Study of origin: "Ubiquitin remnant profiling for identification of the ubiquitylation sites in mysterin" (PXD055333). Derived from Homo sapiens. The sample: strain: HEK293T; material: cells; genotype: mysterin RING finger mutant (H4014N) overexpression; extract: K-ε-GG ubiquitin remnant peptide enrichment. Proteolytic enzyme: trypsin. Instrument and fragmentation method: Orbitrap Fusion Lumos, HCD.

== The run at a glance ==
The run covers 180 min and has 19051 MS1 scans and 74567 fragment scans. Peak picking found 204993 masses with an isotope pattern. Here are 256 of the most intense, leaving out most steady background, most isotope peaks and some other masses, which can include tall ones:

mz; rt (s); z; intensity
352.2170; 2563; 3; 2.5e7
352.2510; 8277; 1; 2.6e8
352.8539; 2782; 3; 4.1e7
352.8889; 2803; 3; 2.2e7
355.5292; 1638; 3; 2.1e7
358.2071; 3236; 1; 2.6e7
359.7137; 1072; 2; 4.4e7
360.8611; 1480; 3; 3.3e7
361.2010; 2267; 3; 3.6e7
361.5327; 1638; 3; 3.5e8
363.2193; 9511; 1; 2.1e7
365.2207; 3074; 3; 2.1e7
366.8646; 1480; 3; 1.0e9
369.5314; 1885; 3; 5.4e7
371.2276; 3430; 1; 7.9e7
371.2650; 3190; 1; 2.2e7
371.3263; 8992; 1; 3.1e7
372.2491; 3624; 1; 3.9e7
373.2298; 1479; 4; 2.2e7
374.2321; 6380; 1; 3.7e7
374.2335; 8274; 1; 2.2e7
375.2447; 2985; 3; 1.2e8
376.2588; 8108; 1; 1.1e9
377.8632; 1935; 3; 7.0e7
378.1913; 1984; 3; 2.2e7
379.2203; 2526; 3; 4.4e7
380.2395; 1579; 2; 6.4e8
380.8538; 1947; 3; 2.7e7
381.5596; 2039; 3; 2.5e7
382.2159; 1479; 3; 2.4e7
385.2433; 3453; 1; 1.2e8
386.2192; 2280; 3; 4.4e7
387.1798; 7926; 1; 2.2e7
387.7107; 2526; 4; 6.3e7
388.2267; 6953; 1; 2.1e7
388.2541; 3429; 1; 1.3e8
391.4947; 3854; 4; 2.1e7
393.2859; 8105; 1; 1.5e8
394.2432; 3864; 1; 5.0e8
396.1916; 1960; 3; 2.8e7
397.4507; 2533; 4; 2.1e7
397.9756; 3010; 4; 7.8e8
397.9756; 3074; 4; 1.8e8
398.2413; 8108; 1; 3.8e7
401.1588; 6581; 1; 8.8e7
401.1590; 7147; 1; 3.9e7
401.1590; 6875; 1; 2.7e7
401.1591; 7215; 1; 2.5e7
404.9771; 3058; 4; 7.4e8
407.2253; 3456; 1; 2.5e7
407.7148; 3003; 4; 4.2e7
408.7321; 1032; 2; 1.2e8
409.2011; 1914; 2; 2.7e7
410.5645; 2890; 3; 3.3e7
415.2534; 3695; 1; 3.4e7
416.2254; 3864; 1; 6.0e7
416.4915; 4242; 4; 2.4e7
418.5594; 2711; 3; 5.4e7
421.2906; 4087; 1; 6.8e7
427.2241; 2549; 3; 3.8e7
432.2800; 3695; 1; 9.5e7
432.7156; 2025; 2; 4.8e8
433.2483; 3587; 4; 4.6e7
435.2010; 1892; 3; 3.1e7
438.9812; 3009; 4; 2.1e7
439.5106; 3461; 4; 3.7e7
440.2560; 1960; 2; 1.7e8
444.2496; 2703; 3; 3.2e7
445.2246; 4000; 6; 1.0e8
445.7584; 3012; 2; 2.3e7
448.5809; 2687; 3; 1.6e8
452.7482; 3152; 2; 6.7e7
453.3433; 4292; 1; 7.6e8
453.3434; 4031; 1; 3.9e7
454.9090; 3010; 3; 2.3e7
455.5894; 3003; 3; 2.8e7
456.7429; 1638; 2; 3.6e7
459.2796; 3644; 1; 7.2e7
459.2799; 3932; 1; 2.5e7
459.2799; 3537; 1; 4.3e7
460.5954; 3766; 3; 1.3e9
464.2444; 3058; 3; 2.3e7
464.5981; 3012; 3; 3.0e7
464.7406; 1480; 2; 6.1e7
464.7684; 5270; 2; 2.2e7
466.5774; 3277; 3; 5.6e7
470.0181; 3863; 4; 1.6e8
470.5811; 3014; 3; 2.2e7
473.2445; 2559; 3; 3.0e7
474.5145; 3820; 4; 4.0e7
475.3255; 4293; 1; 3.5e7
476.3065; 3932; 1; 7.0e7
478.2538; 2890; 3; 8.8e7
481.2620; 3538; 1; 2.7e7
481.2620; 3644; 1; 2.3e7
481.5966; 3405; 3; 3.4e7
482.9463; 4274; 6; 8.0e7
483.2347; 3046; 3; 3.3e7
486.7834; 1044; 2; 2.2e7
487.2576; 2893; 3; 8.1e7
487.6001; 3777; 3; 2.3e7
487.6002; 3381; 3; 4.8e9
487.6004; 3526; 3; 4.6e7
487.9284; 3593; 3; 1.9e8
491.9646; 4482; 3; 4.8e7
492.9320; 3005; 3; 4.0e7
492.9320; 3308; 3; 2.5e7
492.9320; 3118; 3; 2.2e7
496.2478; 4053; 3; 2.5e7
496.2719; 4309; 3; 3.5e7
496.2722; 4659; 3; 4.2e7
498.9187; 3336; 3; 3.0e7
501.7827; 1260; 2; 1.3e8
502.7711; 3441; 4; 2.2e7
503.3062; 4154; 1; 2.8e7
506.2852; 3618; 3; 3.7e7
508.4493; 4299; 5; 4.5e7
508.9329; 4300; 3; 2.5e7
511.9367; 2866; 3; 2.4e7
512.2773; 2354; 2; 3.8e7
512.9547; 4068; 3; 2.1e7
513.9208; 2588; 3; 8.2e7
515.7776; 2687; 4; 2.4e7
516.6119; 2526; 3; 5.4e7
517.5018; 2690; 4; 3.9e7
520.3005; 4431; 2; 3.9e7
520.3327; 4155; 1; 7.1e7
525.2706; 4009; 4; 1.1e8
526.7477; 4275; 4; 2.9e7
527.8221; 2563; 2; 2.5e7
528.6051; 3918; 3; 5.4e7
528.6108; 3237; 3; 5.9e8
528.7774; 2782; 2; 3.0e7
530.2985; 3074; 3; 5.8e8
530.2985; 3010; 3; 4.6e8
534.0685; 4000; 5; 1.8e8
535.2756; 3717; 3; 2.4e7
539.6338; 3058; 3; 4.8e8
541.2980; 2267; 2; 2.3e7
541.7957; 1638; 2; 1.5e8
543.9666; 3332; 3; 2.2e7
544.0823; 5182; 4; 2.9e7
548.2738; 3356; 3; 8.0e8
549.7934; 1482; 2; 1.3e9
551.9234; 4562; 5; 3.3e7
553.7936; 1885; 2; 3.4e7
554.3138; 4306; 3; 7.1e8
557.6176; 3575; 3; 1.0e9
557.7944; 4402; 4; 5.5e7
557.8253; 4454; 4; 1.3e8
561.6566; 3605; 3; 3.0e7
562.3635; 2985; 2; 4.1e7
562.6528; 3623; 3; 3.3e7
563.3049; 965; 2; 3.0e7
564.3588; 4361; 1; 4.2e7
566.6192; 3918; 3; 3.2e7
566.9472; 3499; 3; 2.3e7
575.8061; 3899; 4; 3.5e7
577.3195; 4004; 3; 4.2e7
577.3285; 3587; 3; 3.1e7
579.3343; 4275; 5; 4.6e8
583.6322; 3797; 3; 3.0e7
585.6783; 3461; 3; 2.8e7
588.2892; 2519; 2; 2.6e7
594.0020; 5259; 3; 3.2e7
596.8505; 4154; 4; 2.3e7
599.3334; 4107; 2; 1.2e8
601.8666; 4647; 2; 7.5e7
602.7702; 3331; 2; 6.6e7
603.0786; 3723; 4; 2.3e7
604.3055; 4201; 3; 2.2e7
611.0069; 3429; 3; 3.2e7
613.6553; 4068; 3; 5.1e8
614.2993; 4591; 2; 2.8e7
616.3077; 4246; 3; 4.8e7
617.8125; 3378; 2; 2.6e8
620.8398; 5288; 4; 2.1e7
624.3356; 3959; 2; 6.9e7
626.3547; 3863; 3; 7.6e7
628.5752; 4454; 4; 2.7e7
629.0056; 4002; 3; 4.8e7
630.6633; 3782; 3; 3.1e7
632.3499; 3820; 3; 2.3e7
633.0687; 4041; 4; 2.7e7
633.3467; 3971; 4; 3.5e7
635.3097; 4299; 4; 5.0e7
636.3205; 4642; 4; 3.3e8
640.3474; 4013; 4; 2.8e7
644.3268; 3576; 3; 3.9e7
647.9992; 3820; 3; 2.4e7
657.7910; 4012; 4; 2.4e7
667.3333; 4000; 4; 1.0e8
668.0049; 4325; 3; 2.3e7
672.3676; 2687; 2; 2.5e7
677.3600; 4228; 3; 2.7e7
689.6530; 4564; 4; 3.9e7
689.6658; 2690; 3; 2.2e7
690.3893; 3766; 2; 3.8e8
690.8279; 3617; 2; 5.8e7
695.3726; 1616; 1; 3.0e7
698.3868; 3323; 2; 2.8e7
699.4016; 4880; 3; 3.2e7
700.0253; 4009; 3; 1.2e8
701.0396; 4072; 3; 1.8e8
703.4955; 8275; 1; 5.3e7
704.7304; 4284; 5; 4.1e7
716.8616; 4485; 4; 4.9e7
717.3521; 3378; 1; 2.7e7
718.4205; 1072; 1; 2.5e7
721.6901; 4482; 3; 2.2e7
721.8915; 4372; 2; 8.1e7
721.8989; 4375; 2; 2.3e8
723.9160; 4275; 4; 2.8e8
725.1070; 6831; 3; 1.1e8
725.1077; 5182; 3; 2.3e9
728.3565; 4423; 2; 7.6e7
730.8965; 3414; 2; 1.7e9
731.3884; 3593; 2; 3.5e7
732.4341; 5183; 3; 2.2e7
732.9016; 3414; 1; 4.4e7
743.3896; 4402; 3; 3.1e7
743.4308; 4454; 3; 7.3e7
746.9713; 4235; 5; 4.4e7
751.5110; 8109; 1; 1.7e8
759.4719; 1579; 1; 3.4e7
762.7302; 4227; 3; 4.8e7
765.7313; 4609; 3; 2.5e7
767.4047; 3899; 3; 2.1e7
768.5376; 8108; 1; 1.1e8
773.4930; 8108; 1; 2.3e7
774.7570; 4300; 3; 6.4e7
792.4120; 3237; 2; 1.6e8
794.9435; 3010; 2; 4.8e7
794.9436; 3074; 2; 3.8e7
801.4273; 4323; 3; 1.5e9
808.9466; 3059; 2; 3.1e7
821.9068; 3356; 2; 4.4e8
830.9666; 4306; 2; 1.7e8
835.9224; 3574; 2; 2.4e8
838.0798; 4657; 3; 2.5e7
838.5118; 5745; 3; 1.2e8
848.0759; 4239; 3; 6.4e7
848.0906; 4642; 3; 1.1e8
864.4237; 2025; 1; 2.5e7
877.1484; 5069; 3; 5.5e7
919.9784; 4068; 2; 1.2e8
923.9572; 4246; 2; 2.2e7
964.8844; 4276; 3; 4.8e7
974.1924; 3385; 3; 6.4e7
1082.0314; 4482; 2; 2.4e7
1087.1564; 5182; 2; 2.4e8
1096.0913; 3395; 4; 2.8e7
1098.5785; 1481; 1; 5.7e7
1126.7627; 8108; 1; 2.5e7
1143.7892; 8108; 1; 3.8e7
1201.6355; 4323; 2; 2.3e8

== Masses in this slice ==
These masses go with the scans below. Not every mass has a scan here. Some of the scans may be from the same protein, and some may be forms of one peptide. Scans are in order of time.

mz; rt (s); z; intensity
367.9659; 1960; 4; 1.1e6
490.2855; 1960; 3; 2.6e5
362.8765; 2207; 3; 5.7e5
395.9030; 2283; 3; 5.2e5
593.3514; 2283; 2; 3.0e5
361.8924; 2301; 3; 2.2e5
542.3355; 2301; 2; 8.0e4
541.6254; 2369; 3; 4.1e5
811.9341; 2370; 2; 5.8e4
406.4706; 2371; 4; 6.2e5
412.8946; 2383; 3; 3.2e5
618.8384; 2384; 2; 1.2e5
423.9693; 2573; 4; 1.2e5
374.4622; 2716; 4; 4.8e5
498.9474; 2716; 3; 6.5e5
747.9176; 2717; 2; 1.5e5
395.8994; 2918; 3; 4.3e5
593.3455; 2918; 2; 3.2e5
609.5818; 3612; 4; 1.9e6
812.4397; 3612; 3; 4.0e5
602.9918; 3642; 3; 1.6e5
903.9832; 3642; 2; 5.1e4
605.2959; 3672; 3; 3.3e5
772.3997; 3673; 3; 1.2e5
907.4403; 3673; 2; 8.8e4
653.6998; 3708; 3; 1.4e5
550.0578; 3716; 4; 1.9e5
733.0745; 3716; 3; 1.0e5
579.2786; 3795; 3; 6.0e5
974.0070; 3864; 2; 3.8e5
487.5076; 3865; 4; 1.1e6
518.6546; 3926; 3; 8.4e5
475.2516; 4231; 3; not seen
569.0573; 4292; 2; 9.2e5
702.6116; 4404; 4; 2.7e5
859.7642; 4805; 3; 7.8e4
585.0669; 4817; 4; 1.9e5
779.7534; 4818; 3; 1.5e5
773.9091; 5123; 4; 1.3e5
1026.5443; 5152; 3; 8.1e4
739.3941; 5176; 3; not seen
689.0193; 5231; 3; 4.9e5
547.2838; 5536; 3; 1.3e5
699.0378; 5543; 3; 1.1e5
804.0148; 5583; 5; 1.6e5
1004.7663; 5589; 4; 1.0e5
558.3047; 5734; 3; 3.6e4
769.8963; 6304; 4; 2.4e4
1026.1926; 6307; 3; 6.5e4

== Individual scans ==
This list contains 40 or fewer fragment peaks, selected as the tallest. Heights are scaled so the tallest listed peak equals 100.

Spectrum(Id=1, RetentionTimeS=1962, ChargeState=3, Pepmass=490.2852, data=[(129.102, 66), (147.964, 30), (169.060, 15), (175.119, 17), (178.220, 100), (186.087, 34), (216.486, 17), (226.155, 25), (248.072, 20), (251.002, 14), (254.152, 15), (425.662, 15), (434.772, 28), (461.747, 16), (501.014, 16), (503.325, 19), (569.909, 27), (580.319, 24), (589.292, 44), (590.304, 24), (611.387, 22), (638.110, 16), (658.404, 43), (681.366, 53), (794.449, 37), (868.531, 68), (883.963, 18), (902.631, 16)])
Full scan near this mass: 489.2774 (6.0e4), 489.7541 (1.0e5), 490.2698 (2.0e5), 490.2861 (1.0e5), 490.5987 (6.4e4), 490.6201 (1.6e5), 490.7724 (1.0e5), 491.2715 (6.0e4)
Peptide: SC(cam)KPKPIGK(gg)LAR (prob. 90%)
Protein: C-1-tetrahydrofolate synthase, cytoplasmic (MTHFD1, P11586)
Peak annotations:
ion	m/z
y1	175.119
y5	658.404
y7	868.531
y7²⁺	434.772
y10²⁺	611.387
b2	248.072

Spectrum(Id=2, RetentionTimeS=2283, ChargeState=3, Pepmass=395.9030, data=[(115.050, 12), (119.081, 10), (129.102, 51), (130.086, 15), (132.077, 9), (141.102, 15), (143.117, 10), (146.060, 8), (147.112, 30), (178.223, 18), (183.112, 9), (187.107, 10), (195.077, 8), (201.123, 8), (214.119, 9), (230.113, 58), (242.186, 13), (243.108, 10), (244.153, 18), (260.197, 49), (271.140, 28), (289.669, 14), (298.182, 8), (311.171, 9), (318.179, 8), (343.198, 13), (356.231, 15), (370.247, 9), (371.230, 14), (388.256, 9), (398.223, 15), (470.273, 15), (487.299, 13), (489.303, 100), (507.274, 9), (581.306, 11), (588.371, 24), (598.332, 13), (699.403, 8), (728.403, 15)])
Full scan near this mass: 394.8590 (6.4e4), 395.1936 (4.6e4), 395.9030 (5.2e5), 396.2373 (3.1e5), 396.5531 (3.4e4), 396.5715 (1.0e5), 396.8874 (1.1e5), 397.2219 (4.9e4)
Peptide: LK(gg)NQVTQLK (prob. 99%)
Protein: C-1-tetrahydrofolate synthase, cytoplasmic (MTHFD1, P11586)
Peak annotations:
ion	m/z
y1	147.112
y2	260.197
y3	388.256
y4	489.303
y5	588.371
b2	356.231
b3	470.273
b4	598.332
y1-H2O	129.102
y1-NH3	130.086
y2-H2O	242.186
y3-H2O	370.247
y3-NH3	371.230
y6-NH3	699.403
b4-NH3	581.306
VT-H2O internal	183.112
VT internal	201.123
TQ internal	230.113
NQ internal	243.108
TQL internal	343.198

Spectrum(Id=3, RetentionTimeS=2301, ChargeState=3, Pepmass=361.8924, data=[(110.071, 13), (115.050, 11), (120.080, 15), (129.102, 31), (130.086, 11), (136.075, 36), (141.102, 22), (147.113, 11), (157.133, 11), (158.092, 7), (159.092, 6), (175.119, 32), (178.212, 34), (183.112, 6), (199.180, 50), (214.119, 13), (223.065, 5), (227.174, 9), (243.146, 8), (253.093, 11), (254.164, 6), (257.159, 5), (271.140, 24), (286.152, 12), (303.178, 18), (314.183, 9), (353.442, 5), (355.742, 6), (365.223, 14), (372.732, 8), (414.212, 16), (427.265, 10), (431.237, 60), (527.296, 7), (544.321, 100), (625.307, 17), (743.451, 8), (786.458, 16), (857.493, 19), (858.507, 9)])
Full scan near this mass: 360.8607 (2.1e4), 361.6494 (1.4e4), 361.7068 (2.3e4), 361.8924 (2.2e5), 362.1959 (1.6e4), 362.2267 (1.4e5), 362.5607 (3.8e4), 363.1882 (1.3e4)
Peptide: IIAK(gg)IQQR (prob. 99%)
Protein: Cilia- and flagella-associated protein 298 (CFAP298, P57076)
Peak annotations:
ion	m/z
y1	175.119
y2	303.178
y3	431.237
y4	544.321
y5	786.458
y6	857.493
b2	227.174
y1-NH3	158.092
y2-NH3	286.152
y3-NH3	414.212
y4-NH3	527.296
a2	199.180
AK(gg) internal	314.183
IAK(gg) internal	427.265

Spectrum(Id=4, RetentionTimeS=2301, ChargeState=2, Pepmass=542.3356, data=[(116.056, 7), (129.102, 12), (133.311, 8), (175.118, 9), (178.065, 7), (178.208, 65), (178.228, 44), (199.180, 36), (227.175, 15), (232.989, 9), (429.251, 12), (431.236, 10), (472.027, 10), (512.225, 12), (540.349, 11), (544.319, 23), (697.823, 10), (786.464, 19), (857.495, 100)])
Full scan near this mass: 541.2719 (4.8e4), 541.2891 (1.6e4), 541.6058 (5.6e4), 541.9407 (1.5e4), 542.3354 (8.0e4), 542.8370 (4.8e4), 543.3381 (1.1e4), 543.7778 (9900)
Same neutral mass as scan 3, at another charge and at about the same time. Recurring here: that scan's b2, y1, y3, y4, y5 and y6.
Peptide: IIAK(gg)IQQR (prob. 99%)
Protein: Cilia- and flagella-associated protein 298 (CFAP298, P57076)
Peak annotations:
ion	m/z
y1	175.118
y3	431.236
y4	544.319
y5	786.464
y6	857.495
y6²⁺	429.251
b2	227.175
b4	540.349
a2	199.180

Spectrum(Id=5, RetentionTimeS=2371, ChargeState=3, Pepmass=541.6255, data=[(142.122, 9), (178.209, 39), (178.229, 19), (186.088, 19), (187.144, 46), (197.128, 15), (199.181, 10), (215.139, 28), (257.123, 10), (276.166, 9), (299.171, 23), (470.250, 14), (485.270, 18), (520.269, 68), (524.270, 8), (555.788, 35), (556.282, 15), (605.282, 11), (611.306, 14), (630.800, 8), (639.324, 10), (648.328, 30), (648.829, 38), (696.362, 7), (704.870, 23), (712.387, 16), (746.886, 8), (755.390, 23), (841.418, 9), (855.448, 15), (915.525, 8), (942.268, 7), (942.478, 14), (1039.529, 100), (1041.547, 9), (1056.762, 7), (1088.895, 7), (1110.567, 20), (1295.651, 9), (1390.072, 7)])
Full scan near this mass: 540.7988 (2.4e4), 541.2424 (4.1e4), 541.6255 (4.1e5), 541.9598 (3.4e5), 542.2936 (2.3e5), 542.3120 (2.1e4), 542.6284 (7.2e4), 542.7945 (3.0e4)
Peptide: ITIGQAPTEK(gg)GHTR (prob. 99%)
Protein: C-1-tetrahydrofolate synthase, cytoplasmic (MTHFD1, P11586)
Peak annotations:
ion	m/z
y2	276.166
y4	470.250
y5	712.387
y7	942.478
y8	1039.529
y8²⁺	520.269
y9	1110.567
y9²⁺	555.788
y11	1295.651
y11²⁺	648.328
y12²⁺	704.870
y13²⁺	755.390
b2	215.139
y10-NH3²⁺	611.306
y11-H2O²⁺	639.324
y12-NH3²⁺	696.362
y13-NH3²⁺	746.886
b2-H2O	197.128
a2	187.144
GQ internal	186.088
GQA internal	257.123
IGQ internal	299.171
y11²⁺ 13C	648.829

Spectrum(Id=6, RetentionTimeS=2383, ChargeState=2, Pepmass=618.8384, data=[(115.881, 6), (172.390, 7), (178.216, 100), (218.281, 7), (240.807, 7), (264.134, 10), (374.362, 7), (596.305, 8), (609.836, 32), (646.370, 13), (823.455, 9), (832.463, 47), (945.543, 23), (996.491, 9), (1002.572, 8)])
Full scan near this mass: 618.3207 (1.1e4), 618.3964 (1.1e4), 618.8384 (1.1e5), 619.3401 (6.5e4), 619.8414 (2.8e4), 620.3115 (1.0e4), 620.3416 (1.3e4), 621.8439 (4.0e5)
Peptide: QYISVK(gg)TQR (prob. 90%)
Protein: Ribosomal RNA processing protein 1 homolog B (RRP1B, Q14684)
Peak annotations:
ion	m/z
y4	646.370
y6	832.463
y7	945.543
a2	264.134
prec-H2O²⁺	609.836

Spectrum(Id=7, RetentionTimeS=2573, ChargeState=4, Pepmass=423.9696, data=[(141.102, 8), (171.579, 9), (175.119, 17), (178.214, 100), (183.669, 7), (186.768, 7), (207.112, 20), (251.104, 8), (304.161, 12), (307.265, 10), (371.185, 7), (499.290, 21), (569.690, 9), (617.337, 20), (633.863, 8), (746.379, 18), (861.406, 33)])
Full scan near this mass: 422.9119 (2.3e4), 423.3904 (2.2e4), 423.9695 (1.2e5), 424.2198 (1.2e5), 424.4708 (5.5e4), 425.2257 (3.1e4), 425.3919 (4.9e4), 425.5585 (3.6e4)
Peptide: KVVGDVAYDEAK(gg)ER (prob. 90%)
Protein: C-1-tetrahydrofolate synthase, cytoplasmic (MTHFD1, P11586)
Peak annotations:
ion	m/z
y1	175.119
y2	304.161
y4	617.337
y5	746.379
y6	861.406
b5	499.290

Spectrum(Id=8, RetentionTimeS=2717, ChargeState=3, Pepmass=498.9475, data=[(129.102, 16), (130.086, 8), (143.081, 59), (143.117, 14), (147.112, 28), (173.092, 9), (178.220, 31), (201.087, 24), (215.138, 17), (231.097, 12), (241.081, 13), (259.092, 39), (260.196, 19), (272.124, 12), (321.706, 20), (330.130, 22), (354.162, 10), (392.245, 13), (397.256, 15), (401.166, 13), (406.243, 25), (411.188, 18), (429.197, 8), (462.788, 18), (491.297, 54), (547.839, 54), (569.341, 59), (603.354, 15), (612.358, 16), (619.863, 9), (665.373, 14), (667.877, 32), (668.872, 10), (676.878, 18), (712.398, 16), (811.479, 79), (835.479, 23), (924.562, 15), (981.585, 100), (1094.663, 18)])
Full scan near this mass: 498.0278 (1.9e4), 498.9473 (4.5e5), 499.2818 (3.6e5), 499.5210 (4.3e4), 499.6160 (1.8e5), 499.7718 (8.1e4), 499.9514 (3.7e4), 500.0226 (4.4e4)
Peptide: AAEEIGIK(gg)ATHIK (prob. 99%)
Protein: C-1-tetrahydrofolate synthase, cytoplasmic (MTHFD1, P11586)
Peak annotations:
ion	m/z
y1	147.112
y2	260.196
y3	397.256
y5	569.341
y6	811.479
y6²⁺	406.243
y7	924.562
y7²⁺	462.788
y8	981.585
y8²⁺	491.297
y9	1094.663
y9²⁺	547.839
y10²⁺	612.358
y11²⁺	676.878
y12²⁺	712.398
b2	143.081
b3	272.124
b4	401.166
y1-H2O	129.102
y1-NH3	130.086
y10-H2O²⁺	603.354
y11-H2O²⁺	667.877
AT internal	173.092
AE internal	201.087
EE-CO internal	231.097
EE-H2O internal	241.081
EE internal	259.092
AEE internal	330.130
EEIG internal	429.197

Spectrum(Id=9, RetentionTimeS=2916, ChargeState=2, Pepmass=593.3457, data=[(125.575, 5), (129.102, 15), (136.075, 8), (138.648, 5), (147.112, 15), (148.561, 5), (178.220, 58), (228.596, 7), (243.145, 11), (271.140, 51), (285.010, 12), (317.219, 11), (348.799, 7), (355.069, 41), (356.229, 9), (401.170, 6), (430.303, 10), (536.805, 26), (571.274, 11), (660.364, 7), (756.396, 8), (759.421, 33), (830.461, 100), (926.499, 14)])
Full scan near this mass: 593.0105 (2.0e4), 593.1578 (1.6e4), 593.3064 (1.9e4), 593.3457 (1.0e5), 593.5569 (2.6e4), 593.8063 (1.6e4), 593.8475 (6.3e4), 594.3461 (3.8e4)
Peptide: LK(gg)AAEEIGIK (prob. 99%)
Protein: C-1-tetrahydrofolate synthase, cytoplasmic (MTHFD1, P11586)
Peak annotations:
ion	m/z
y1	147.112
y3	317.219
y4	430.303
y7	759.421
y8	830.461
y9²⁺	536.805
b2	356.229
b6	756.396
b8	926.499
y1-H2O	129.102
AAEE internal	401.170

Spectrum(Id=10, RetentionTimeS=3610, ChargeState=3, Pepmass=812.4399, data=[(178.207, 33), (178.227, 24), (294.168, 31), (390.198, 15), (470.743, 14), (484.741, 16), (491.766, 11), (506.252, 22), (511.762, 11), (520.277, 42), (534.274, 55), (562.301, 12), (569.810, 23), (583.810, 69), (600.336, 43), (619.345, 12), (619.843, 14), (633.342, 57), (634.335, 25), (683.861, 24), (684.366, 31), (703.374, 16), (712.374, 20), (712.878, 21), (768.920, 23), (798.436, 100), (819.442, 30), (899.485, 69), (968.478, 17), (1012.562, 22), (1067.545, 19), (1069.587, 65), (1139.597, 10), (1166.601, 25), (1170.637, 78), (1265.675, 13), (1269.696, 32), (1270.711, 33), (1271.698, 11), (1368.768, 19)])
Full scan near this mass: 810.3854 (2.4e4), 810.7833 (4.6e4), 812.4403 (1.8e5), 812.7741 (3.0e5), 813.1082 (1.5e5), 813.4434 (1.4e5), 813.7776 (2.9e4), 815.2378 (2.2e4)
Peptide: HRPDGK(gg)YVVVTGITPTPLGEGK (prob. 99%)
Protein: C-1-tetrahydrofolate synthase, cytoplasmic (MTHFD1, P11586)
Peak annotations:
ion	m/z
y4	390.198
y6	600.336
y8	798.436
y9	899.485
y10	1012.562
y11	1069.587
y12	1170.637
y13	1269.696
y14	1368.768
b2	294.168
b4	506.252
b7	968.478
b7²⁺	484.741
b8	1067.545
b8²⁺	534.274
b9	1166.601
b9²⁺	583.810
b10	1265.675
b10²⁺	633.342
b11²⁺	683.861
b12²⁺	712.374
b13²⁺	768.920
b14²⁺	819.442
y7-NH3	684.366
b12-H2O²⁺	703.374
GK(gg)YV internal	562.301
b12²⁺ 13C	712.878

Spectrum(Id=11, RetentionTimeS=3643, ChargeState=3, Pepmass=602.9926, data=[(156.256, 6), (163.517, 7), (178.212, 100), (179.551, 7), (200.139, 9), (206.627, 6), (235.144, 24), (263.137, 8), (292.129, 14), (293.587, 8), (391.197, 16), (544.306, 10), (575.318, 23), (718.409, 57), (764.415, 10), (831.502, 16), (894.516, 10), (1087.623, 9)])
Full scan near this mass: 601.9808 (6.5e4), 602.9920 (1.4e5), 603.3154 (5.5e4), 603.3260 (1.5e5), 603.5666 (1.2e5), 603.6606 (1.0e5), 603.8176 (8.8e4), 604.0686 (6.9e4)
Peptide: VYQVTEQQISEK(gg)LK (prob. 85%); else VYQVTEQQISEKLK(gg) (prob. 5%)
Too few site-determining ions to place the modification firmly.
Protein: Transport and Golgi organization protein 1 homolog (MIA3, Q5JRA6)
Peak annotations, taking the likeliest candidate:
ion	m/z
y5	718.409
y6	831.502
y8	1087.623
y8²⁺	544.306
b2	263.137
b3	391.197
y12-NH3²⁺	764.415
a2	235.144
YQ internal	292.129

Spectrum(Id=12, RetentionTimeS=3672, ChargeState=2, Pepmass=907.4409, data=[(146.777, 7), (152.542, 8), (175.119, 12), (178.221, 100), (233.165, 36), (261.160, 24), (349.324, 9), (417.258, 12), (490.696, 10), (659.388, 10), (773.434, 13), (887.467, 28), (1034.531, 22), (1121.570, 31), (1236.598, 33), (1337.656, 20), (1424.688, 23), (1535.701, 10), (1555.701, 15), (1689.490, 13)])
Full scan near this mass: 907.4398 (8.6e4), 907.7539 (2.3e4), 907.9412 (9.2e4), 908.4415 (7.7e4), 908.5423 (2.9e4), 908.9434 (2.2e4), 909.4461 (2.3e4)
Peptide: FLESTDSFNNELK(gg)R (prob. 99%)
Protein: SWI/SNF-related matrix-associated actin-dependent regulator of chromatin subfamily E member 1 (SMARCE1, Q969G3)
Peak annotations:
ion	m/z
y1	175.119
y2	417.258
y4	659.388
y5	773.434
y6	887.467
y7	1034.531
y8	1121.570
y9	1236.598
y10	1337.656
y11	1424.688
b2	261.160
y12-H2O	1535.701
a2	233.165

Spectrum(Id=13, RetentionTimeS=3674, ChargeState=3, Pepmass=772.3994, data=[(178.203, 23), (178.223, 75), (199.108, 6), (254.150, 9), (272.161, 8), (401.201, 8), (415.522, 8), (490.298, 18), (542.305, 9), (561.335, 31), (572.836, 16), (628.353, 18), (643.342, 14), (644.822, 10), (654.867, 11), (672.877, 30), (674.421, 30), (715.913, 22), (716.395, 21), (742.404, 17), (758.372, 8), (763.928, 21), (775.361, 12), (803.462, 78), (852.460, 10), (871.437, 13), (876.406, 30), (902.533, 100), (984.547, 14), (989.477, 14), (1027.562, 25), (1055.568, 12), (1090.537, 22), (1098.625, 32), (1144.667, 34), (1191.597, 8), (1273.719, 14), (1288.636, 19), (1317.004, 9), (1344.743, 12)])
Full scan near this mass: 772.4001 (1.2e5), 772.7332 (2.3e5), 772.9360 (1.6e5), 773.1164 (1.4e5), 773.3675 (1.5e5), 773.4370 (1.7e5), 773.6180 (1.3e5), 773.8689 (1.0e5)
Peptide: RLGIEK(gg)TDPTTLTDEEINR (prob. 90%)
Protein: C-1-tetrahydrofolate synthase, cytoplasmic (MTHFD1, P11586)
Peak annotations:
ion	m/z
y6	775.361
y7	876.406
y8	989.477
y9	1090.537
y10	1191.597
y11	1288.636
y11²⁺	644.822
b8	1027.562

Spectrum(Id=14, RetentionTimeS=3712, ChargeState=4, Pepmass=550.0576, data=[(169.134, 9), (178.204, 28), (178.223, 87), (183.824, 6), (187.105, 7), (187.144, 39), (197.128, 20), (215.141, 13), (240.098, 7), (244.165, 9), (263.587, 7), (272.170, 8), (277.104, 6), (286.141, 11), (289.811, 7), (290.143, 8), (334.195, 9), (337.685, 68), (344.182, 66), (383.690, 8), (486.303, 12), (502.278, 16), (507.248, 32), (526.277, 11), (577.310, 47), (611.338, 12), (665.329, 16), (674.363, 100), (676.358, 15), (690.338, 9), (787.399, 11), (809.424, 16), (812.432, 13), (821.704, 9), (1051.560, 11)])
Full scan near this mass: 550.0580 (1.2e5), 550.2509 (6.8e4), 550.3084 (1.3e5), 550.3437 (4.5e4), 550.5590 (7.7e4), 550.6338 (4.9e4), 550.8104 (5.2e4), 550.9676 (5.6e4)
Peptide: LKNQVTQLK(gg)EQVPGFTPR (prob. 30%); else LK(gg)NQVTQLKEQVPGFTPR (prob. 30%)
Too few site-determining ions to place the modification firmly.
Protein: C-1-tetrahydrofolate synthase, cytoplasmic (MTHFD1, P11586), if the peptide is right
Peak annotations, taking the likeliest candidate:
ion	m/z
y2	272.170
y5	577.310
y6	674.363
y6²⁺	337.685
y4-H2O	502.278
y9-NH3²⁺	507.248
b6-NH3²⁺	334.195

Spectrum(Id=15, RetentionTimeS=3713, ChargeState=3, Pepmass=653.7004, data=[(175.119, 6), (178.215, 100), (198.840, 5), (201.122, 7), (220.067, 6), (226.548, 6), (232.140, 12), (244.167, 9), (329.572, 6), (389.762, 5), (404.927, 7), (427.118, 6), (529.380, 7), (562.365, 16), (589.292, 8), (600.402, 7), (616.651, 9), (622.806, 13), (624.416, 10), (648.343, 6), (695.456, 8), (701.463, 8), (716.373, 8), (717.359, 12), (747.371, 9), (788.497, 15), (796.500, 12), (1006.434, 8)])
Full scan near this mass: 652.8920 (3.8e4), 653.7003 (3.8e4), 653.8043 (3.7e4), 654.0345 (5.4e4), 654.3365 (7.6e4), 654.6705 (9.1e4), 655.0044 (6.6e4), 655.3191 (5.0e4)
Peptide: ALK(gg)MHGGGPTVTAGLPLPK (prob. 60%)
Protein: C-1-tetrahydrofolate synthase, cytoplasmic (MTHFD1, P11586), if the peptide is right
Peak annotations:
ion	m/z
y2	244.167
y6	624.416
y7	695.456
y8	796.500

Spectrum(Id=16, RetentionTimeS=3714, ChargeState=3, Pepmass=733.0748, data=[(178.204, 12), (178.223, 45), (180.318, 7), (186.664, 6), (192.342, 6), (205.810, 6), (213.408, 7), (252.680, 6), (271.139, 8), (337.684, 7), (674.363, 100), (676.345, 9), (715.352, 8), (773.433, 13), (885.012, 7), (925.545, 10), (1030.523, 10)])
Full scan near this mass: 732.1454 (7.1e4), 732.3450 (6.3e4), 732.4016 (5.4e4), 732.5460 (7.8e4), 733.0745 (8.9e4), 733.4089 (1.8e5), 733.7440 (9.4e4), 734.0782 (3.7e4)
Peptide: LKNQVTQLK(gg)EQVPGFTPR (prob. 55%); else LK(gg)NQVTQLKEQVPGFTPR (prob. 5%)
Too few site-determining ions to place the modification firmly.
Protein: C-1-tetrahydrofolate synthase, cytoplasmic (MTHFD1, P11586), if the peptide is right
Peak annotations, taking the likeliest candidate:
ion	m/z
y6	674.363
y6²⁺	337.684
y7	773.433
y9	1030.523
b8	925.545

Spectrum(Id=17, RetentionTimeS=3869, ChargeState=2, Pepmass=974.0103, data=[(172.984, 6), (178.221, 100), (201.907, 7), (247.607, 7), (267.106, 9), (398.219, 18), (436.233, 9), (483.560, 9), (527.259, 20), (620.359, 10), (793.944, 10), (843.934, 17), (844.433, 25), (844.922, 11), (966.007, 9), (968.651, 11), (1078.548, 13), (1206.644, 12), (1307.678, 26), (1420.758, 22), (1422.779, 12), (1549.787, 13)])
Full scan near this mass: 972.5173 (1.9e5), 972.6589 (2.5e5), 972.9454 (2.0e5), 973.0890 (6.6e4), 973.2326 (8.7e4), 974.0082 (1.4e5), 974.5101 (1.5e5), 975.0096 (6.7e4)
Peptide: IFHELTQTDK(gg)ALFNR (prob. 99%)
Protein: C-1-tetrahydrofolate synthase, cytoplasmic (MTHFD1, P11586)
Peak annotations:
ion	m/z
y3	436.233
y5	620.359
y8	1078.548
y9	1206.644
y10	1307.678
y11	1420.758
y12	1549.787
y13²⁺	843.934
b3	398.219
b4	527.259
y13²⁺ 13C	844.433

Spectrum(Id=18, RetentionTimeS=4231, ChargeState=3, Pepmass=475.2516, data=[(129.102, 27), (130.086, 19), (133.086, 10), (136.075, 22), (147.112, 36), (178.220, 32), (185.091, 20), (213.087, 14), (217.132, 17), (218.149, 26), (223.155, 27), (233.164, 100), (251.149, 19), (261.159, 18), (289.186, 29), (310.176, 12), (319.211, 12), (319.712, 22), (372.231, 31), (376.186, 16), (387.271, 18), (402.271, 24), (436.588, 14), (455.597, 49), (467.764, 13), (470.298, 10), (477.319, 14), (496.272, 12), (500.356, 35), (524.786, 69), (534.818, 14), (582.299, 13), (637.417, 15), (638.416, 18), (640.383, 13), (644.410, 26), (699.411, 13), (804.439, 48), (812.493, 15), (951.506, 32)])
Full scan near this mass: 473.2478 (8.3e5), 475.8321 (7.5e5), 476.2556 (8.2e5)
Peptide: FIDPFC(cam)K(gg)IAAK (prob. 99%)
Protein: Ribosomal RNA processing protein 1 homolog B (RRP1B, Q14684)
Peak annotations:
ion	m/z
y1	147.112
y2	218.149
y3	289.186
y4	402.271
y5	644.410
y6	804.439
y7	951.506
y8²⁺	524.786
y9²⁺	582.299
b2	261.159
b3	376.186
y1-H2O	129.102
y1-NH3	130.086
a2	233.164
DP-CO internal	185.091
DP internal	213.087

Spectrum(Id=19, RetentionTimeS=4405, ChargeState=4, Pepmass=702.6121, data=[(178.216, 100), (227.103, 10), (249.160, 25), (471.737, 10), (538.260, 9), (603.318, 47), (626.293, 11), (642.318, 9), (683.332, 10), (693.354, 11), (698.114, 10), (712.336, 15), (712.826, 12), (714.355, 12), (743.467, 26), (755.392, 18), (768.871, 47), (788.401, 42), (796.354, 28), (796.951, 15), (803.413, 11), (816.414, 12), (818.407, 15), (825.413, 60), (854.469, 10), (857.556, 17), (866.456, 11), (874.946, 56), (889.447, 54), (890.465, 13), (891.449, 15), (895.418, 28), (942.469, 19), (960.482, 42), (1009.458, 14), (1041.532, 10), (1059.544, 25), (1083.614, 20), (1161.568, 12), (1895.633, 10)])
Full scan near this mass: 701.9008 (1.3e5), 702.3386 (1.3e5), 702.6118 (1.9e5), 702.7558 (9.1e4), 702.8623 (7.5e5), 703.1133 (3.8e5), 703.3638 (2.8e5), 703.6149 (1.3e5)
Peptide: TAHLDEEVNK(gg)GDILVVATGQPEMVK (prob. 99%)
Protein: C-1-tetrahydrofolate synthase, cytoplasmic (MTHFD1, P11586)
Peak annotations:
ion	m/z
y5	603.318
y7	788.401
y8	889.447
y9	960.482
y10	1059.544
b5	538.260
b7	796.354
b8	895.418
b9	1009.458
b10²⁺	626.293
b12²⁺	712.336
b13²⁺	768.871
b14²⁺	825.413
b15²⁺	874.946
y6-NH3	714.355
y9-H2O	942.469
y9-H2O²⁺	471.737
y10-H2O	1041.532
b14-H2O²⁺	816.414
prec-H2O⁴⁺	698.114
PE internal	227.103

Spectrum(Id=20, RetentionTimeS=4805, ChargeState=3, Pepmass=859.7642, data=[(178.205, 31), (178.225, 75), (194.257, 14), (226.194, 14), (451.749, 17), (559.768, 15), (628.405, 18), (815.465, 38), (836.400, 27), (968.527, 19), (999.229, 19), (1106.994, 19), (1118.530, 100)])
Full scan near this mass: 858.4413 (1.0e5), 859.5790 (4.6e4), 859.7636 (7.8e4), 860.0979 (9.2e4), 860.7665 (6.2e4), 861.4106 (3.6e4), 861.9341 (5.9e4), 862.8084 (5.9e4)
Peptide: K(gg)QPAGNYSLSSVLPNAPDMAQFK (prob. 60%)
Protein: ADP-ribosylation factor GTPase-activating protein 3 (ARFGAP3, Q9NP61), if the peptide is right
Peak annotations:
ion	m/z
y7	836.400
y10	1118.530
y10²⁺	559.768

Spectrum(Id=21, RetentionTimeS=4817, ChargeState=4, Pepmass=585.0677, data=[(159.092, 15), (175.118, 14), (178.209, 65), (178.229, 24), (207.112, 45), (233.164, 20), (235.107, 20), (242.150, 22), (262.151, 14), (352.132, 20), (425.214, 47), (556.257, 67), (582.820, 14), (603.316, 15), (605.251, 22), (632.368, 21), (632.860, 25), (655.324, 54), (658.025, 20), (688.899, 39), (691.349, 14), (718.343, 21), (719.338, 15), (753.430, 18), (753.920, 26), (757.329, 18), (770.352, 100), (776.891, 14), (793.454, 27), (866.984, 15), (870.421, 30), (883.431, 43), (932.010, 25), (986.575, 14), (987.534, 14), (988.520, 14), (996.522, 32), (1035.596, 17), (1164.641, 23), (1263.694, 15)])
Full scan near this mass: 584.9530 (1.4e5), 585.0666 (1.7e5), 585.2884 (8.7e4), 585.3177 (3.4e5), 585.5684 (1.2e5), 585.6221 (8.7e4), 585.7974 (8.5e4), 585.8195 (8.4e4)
Peptide: AYIQENLELVEK(gg)GFSNLKK (prob. 85%); else AYIQENLELVEKGFSNLKK(gg) (prob. 5%); else AYIQENLELVEKGFSNLK(gg)K (prob. 5%)
Too few site-determining ions to place the modification firmly.
Protein: C-1-tetrahydrofolate synthase, cytoplasmic (MTHFD1, P11586)
Peak annotations, taking the likeliest candidate:
ion	m/z
y7	793.454
y8	1035.596
y9	1164.641
y9²⁺	582.820
y10	1263.694
y10²⁺	632.368
y11²⁺	688.899
y12²⁺	753.430
y14²⁺	866.984
b2	235.107
b6	719.338
a2	207.112

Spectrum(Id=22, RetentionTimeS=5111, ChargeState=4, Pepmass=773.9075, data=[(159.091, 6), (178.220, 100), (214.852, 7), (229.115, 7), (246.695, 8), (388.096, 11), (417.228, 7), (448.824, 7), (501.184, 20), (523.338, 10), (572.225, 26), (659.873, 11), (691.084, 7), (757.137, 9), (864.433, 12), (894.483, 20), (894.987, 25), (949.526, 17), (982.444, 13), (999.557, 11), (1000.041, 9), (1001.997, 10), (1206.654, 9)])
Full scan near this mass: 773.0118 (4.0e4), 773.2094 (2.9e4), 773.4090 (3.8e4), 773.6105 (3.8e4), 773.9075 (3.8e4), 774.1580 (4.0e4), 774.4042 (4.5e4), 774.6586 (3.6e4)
Peptide: M(ox)HGGGPTVTAGLPLPK(gg)AYIQENLELVEK (prob. 55%); else M(ox)HGGGPTVTAGLPLPKAYIQENLELVEK(gg) (prob. 5%)
Too few site-determining ions to place the modification firmly.
Protein: C-1-tetrahydrofolate synthase, cytoplasmic (MTHFD1, P11586), if the peptide is right
Peak annotations, taking the likeliest candidate:
ion	m/z
y14²⁺	894.483
y16²⁺	999.557
b11	982.444
y14²⁺ 13C	894.987

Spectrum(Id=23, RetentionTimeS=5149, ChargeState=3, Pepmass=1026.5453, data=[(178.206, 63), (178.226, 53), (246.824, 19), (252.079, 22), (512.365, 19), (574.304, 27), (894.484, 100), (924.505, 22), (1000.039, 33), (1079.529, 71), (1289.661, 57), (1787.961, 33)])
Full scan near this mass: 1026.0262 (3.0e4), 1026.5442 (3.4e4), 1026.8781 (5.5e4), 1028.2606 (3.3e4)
Peptide: MHGGGPTVTAGLPLPK(gg)AYIQENLELVEK via the M+1 peak (prob. 55%)
Protein: C-1-tetrahydrofolate synthase, cytoplasmic (MTHFD1, P11586), if the peptide is right
Peak annotations:
ion	m/z
y14	1787.961
y14²⁺	894.484
b12	1079.529
b14	1289.661

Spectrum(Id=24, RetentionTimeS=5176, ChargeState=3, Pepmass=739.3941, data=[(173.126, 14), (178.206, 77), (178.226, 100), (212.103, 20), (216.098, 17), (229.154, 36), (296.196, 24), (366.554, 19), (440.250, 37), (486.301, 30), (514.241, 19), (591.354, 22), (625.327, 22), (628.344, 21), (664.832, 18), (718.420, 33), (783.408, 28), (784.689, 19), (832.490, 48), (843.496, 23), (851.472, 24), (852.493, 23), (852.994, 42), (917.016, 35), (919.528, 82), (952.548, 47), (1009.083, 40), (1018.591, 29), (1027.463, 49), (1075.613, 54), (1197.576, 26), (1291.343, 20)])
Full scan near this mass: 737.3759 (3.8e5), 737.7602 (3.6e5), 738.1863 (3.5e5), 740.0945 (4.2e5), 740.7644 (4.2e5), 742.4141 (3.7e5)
Peptide: K(gg)GEPVSAEDLGVSGALTVLMK via the M+1 peak (prob. 90%)
Protein: C-1-tetrahydrofolate synthase, cytoplasmic (MTHFD1, P11586)
Peak annotations:
ion	m/z
y5	591.354
y8	832.490
y9	919.528
y10	1018.591
y11	1075.613
b5	625.327
b7	783.408
b9	1027.463
b9²⁺	514.241
b11	1197.576
SGA internal	216.098

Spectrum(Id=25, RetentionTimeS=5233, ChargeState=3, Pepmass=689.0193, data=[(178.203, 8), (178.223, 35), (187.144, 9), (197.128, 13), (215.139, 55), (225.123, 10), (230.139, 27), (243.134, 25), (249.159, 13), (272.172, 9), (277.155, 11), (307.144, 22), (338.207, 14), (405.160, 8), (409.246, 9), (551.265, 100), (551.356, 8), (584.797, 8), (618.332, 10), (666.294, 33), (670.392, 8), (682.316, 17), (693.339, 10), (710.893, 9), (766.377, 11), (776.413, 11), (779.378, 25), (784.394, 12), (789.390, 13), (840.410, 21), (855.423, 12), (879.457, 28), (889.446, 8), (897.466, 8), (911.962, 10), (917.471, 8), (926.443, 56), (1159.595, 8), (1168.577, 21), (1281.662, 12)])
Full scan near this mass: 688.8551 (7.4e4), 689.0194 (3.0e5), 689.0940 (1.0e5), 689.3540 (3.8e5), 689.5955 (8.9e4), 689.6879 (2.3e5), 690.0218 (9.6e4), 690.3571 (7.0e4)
Peptide: ELLADQNLK(gg)FIDPFC(cam)K (prob. 99%)
Protein: Ribosomal RNA processing protein 1 homolog B (RRP1B, Q14684)
Peak annotations:
ion	m/z
y2	307.144
y4	551.265
y5	666.294
y6	779.378
y7	926.443
y8	1168.577
y8²⁺	584.797
y9	1281.662
y13²⁺	855.423
y14²⁺	911.962
b2	243.134
b7	784.394
b8	897.466
b2-H2O	225.123
b3-H2O	338.207
b4-H2O	409.246
b7-H2O	766.377
b8-H2O	879.457
a2	215.139
PFC(cam) internal	405.160

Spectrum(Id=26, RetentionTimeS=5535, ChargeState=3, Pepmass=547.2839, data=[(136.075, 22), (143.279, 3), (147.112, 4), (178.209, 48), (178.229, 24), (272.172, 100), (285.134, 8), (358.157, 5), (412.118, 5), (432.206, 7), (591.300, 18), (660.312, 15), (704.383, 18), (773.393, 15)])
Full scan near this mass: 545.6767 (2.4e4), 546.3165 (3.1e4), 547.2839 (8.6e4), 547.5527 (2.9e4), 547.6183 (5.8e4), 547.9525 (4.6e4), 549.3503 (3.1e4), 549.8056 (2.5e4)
Peptide: FHFIDIYLDELSK (prob. 99%)
Protein: Ribosomal RNA processing protein 1 homolog B (RRP1B, Q14684)
Peak annotations:
ion	m/z
y1	147.112
y5	591.300
y6	704.383
b2	285.134
b3	432.206
b5	660.312
b6	773.393
immonium Y	136.075

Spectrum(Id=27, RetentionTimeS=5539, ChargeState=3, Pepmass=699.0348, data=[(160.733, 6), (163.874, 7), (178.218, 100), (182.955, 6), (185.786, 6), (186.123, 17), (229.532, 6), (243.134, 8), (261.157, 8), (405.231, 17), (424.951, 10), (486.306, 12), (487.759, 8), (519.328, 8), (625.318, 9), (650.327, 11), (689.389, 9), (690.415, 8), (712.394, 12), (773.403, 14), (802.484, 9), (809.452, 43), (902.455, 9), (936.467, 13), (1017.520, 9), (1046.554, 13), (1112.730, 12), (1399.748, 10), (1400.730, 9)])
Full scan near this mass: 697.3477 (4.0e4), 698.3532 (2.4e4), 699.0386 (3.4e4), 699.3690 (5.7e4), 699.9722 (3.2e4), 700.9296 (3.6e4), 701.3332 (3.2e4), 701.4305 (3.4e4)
Peptide: FHFIDIYLDELSK(gg)VGGK (prob. 85%); else FHFIDIYLDELSKVGGK(gg) (prob. 5%)
Too few site-determining ions to place the modification firmly.
Protein: Ribosomal RNA processing protein 1 homolog B (RRP1B, Q14684)
Peak annotations, taking the likeliest candidate:
ion	m/z
y3	261.157
y7	802.484
y9	1046.554
b6	773.403
b7	936.467
y2-H2O	186.123

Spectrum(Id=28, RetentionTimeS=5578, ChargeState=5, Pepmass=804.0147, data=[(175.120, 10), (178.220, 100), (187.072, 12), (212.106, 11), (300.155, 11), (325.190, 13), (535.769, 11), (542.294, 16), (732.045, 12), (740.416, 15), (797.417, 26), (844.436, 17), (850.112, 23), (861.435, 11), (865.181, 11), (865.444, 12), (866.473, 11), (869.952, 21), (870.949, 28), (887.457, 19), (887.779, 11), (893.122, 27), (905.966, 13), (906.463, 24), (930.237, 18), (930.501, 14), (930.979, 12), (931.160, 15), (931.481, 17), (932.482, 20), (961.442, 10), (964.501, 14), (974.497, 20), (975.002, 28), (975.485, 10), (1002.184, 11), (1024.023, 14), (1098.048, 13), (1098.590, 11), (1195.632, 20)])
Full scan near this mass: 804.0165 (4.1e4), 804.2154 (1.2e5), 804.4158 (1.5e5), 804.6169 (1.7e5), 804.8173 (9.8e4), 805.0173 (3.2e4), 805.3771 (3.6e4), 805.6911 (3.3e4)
Peptide: DAIK(gg)PNLMQTLEGTPVFVHAGPFANIAHGNSSIIADR (prob. 90%)
Protein: C-1-tetrahydrofolate synthase, cytoplasmic (MTHFD1, P11586)
Peak annotations:
ion	m/z
y1	175.120
y9	932.482
y18²⁺	905.966
y19²⁺	974.497
y20²⁺	1024.023
y21³⁺	732.045
y23²⁺	1195.632
y23³⁺	797.417
y25³⁺	850.112
y26³⁺	893.122
y28³⁺	964.501
b2	187.072
b3	300.155
b4	542.294
b7	866.473
y17-H2O²⁺	861.435
PNL internal	325.190
y18²⁺ 13C	906.463
y19²⁺ 13C	975.002

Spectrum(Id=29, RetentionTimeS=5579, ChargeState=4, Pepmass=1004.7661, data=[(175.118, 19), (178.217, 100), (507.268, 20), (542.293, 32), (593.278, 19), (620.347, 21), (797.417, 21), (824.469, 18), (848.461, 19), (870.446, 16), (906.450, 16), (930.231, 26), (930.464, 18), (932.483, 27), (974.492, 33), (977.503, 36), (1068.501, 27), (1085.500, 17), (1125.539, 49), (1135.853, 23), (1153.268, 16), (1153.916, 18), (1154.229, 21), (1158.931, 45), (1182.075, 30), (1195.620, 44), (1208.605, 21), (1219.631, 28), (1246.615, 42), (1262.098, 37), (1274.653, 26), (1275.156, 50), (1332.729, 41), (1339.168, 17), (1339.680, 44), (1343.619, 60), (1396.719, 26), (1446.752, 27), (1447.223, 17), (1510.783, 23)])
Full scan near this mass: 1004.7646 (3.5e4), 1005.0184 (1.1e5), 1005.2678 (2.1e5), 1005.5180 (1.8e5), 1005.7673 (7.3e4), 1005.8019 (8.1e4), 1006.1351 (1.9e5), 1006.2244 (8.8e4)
The same neutral mass as scan 28, at another charge and at about the same time. The peaks in common include scan 28's b4, y1, y9, y19²⁺, y23²⁺ and y23³⁺.
Peptide: DAIK(gg)PNLMQTLEGTPVFVHAGPFANIAHGNSSIIADR (prob. 60%)
Protein: C-1-tetrahydrofolate synthase, cytoplasmic (MTHFD1, P11586), if the peptide is right
Peak annotations:
ion	m/z
y1	175.118
y9	932.483
y17²⁺	870.446
y19²⁺	974.492
y23²⁺	1195.620
y23³⁺	797.417
y25²⁺	1274.653
y26²⁺	1339.168
y33³⁺	1158.931
b4	542.293
b7-H2O	848.461
b10-H2O	1208.605
y25²⁺ 13C	1275.156
y26²⁺ 13C	1339.680

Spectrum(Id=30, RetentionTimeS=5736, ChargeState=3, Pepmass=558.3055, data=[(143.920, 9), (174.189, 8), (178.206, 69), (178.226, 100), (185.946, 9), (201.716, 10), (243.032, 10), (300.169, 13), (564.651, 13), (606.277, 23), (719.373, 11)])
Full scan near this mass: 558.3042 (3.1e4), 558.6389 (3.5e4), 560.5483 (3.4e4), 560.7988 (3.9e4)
Peptide: LWEIGK(gg)IIGGMWR (prob. 90%)
Protein: SWI/SNF-related matrix-associated actin-dependent regulator of chromatin subfamily E member 1 (SMARCE1, Q969G3)
Peak annotations:
ion	m/z
y5	606.277
y6	719.373
b2	300.169

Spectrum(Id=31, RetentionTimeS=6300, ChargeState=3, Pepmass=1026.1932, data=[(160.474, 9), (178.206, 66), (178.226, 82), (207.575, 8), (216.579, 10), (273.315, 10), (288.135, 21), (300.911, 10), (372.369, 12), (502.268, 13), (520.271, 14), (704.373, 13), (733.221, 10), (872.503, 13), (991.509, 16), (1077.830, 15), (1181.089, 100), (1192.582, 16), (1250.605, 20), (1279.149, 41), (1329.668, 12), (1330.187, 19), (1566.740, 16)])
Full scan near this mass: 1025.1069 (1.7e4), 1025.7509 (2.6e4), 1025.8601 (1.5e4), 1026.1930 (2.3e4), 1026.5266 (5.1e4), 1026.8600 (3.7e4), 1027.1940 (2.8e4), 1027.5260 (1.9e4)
Peptide: ASFITPVPGGVGPMTVAMLMQSTVESAK(gg)R (prob. 60%)
Protein: C-1-tetrahydrofolate synthase, cytoplasmic (MTHFD1, P11586), if the peptide is right
Peak annotations:
ion	m/z
y5	704.373
y8	991.509
y10	1250.605
y22²⁺	1181.089
y24²⁺	1279.149
y25²⁺	1329.668
b5	520.271
b3-H2O	288.135
b5-H2O	502.268

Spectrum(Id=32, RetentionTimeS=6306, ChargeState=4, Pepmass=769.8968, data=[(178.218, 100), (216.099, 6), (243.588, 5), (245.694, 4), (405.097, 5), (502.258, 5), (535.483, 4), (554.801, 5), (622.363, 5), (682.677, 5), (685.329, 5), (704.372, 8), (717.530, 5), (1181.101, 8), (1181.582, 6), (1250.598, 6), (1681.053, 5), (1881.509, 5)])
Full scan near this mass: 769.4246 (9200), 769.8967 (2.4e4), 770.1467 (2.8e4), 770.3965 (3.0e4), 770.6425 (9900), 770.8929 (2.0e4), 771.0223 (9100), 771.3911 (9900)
Peptide: ASFITPVPGGVGPMTVAMLMQSTVESAK(gg)R (prob. 60%)
Protein: C-1-tetrahydrofolate synthase, cytoplasmic (MTHFD1, P11586), if the peptide is right
Peak annotations:
ion	m/z
y5	704.372
y10	1250.598
y22²⁺	1181.101
b5-H2O	502.258

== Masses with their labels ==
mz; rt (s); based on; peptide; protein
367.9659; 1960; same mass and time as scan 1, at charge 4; SC(cam)KPKPIGK(gg)LAR; MTHFD1
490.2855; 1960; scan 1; SC(cam)KPKPIGK(gg)LAR; MTHFD1
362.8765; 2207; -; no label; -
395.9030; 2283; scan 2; LK(gg)NQVTQLK; MTHFD1
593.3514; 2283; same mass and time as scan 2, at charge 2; LK(gg)NQVTQLK; MTHFD1
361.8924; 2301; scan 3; IIAK(gg)IQQR; CFAP298
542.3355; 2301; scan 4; IIAK(gg)IQQR; CFAP298
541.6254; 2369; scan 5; ITIGQAPTEK(gg)GHTR; MTHFD1
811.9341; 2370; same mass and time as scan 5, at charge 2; ITIGQAPTEK(gg)GHTR; MTHFD1
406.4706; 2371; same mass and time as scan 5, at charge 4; ITIGQAPTEK(gg)GHTR; MTHFD1
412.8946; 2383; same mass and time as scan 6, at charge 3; QYISVK(gg)TQR; RRP1B
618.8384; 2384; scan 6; QYISVK(gg)TQR; RRP1B
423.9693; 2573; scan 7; KVVGDVAYDEAK(gg)ER; MTHFD1
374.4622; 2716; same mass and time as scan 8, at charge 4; AAEEIGIK(gg)ATHIK; MTHFD1
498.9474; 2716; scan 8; AAEEIGIK(gg)ATHIK; MTHFD1
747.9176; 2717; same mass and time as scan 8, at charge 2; AAEEIGIK(gg)ATHIK; MTHFD1
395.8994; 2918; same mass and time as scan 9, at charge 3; LK(gg)AAEEIGIK; MTHFD1
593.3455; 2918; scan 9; LK(gg)AAEEIGIK; MTHFD1
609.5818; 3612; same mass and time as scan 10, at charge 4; HRPDGK(gg)YVVVTGITPTPLGEGK; MTHFD1
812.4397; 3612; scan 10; HRPDGK(gg)YVVVTGITPTPLGEGK; MTHFD1
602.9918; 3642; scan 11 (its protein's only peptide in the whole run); VYQVTEQQISEK(gg)LK (site uncertain); MIA3 (rests on one peptide)
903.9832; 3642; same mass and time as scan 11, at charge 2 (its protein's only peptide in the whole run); VYQVTEQQISEK(gg)LK (site uncertain); MIA3 (rests on one peptide)
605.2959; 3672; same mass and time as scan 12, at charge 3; FLESTDSFNNELK(gg)R; SMARCE1
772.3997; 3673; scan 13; RLGIEK(gg)TDPTTLTDEEINR; MTHFD1
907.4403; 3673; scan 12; FLESTDSFNNELK(gg)R; SMARCE1
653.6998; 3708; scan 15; ALK(gg)MHGGGPTVTAGLPLPK (uncertain); MTHFD1, if the peptide is right
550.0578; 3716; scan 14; LKNQVTQLK(gg)EQVPGFTPR (only a guess); MTHFD1, if the peptide is right
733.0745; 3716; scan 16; LKNQVTQLK(gg)EQVPGFTPR (uncertain); MTHFD1, if the peptide is right
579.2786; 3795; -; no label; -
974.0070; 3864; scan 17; IFHELTQTDK(gg)ALFNR; MTHFD1
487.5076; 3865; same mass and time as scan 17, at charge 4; IFHELTQTDK(gg)ALFNR; MTHFD1
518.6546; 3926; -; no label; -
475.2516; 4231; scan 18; FIDPFC(cam)K(gg)IAAK; RRP1B
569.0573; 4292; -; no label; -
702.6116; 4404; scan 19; TAHLDEEVNK(gg)GDILVVATGQPEMVK; MTHFD1
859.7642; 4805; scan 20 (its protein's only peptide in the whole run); K(gg)QPAGNYSLSSVLPNAPDMAQFK (uncertain); ARFGAP3, if the peptide is right (rests on one peptide)
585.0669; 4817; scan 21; AYIQENLELVEK(gg)GFSNLKK (site uncertain); MTHFD1
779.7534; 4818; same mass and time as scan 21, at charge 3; AYIQENLELVEK(gg)GFSNLKK (site uncertain); MTHFD1
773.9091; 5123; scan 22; M(ox)HGGGPTVTAGLPLPK(gg)AYIQENLELVEK (uncertain); MTHFD1, if the peptide is right
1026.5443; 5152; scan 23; MHGGGPTVTAGLPLPK(gg)AYIQENLELVEK via the M+1 peak (uncertain); MTHFD1, if the peptide is right
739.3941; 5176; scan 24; K(gg)GEPVSAEDLGVSGALTVLMK via the M+1 peak; MTHFD1
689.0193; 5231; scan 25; ELLADQNLK(gg)FIDPFC(cam)K; RRP1B
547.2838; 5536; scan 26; FHFIDIYLDELSK; RRP1B
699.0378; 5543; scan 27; FHFIDIYLDELSK(gg)VGGK (site uncertain); RRP1B
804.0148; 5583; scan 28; DAIK(gg)PNLMQTLEGTPVFVHAGPFANIAHGNSSIIADR; MTHFD1
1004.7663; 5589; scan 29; DAIK(gg)PNLMQTLEGTPVFVHAGPFANIAHGNSSIIADR (uncertain); MTHFD1, if the peptide is right
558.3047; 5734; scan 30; LWEIGK(gg)IIGGMWR; SMARCE1
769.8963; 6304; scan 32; ASFITPVPGGVGPMTVAMLMQSTVESAK(gg)R (uncertain); MTHFD1, if the peptide is right
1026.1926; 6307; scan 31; ASFITPVPGGVGPMTVAMLMQSTVESAK(gg)R (uncertain); MTHFD1, if the peptide is right

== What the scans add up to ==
- Scans 1, 2, 5, 7, 8, 9, 10, 13, 17, 19, 21, 24 and 28: 13 peptides of C-1-tetrahydrofolate synthase, cytoplasmic (MTHFD1, P11586). These scans cover residues 20-28, 57-71, 199-223, 251-264, 325-336, 365-386, 464-478, 499-517, 544-557, 596-653 and 722-740 of its 935 residues. Scans 14, 15, 16, 22, 23, 29, 31 and 32 may belong here too.
- Scans 6, 18, 25, 26 and 27: 5 peptides of Ribosomal RNA processing protein 1 homolog B (RRP1B, Q14684). These scans cover residues 33-41 and 166-202 of its 758 residues.
- Scans 12 and 30: 2 peptides of SWI/SNF-related matrix-associated actin-dependent regulator of chromatin subfamily E member 1 (SMARCE1, Q969G3). These scans cover residues 93-105 and 259-272 of its 411 residues.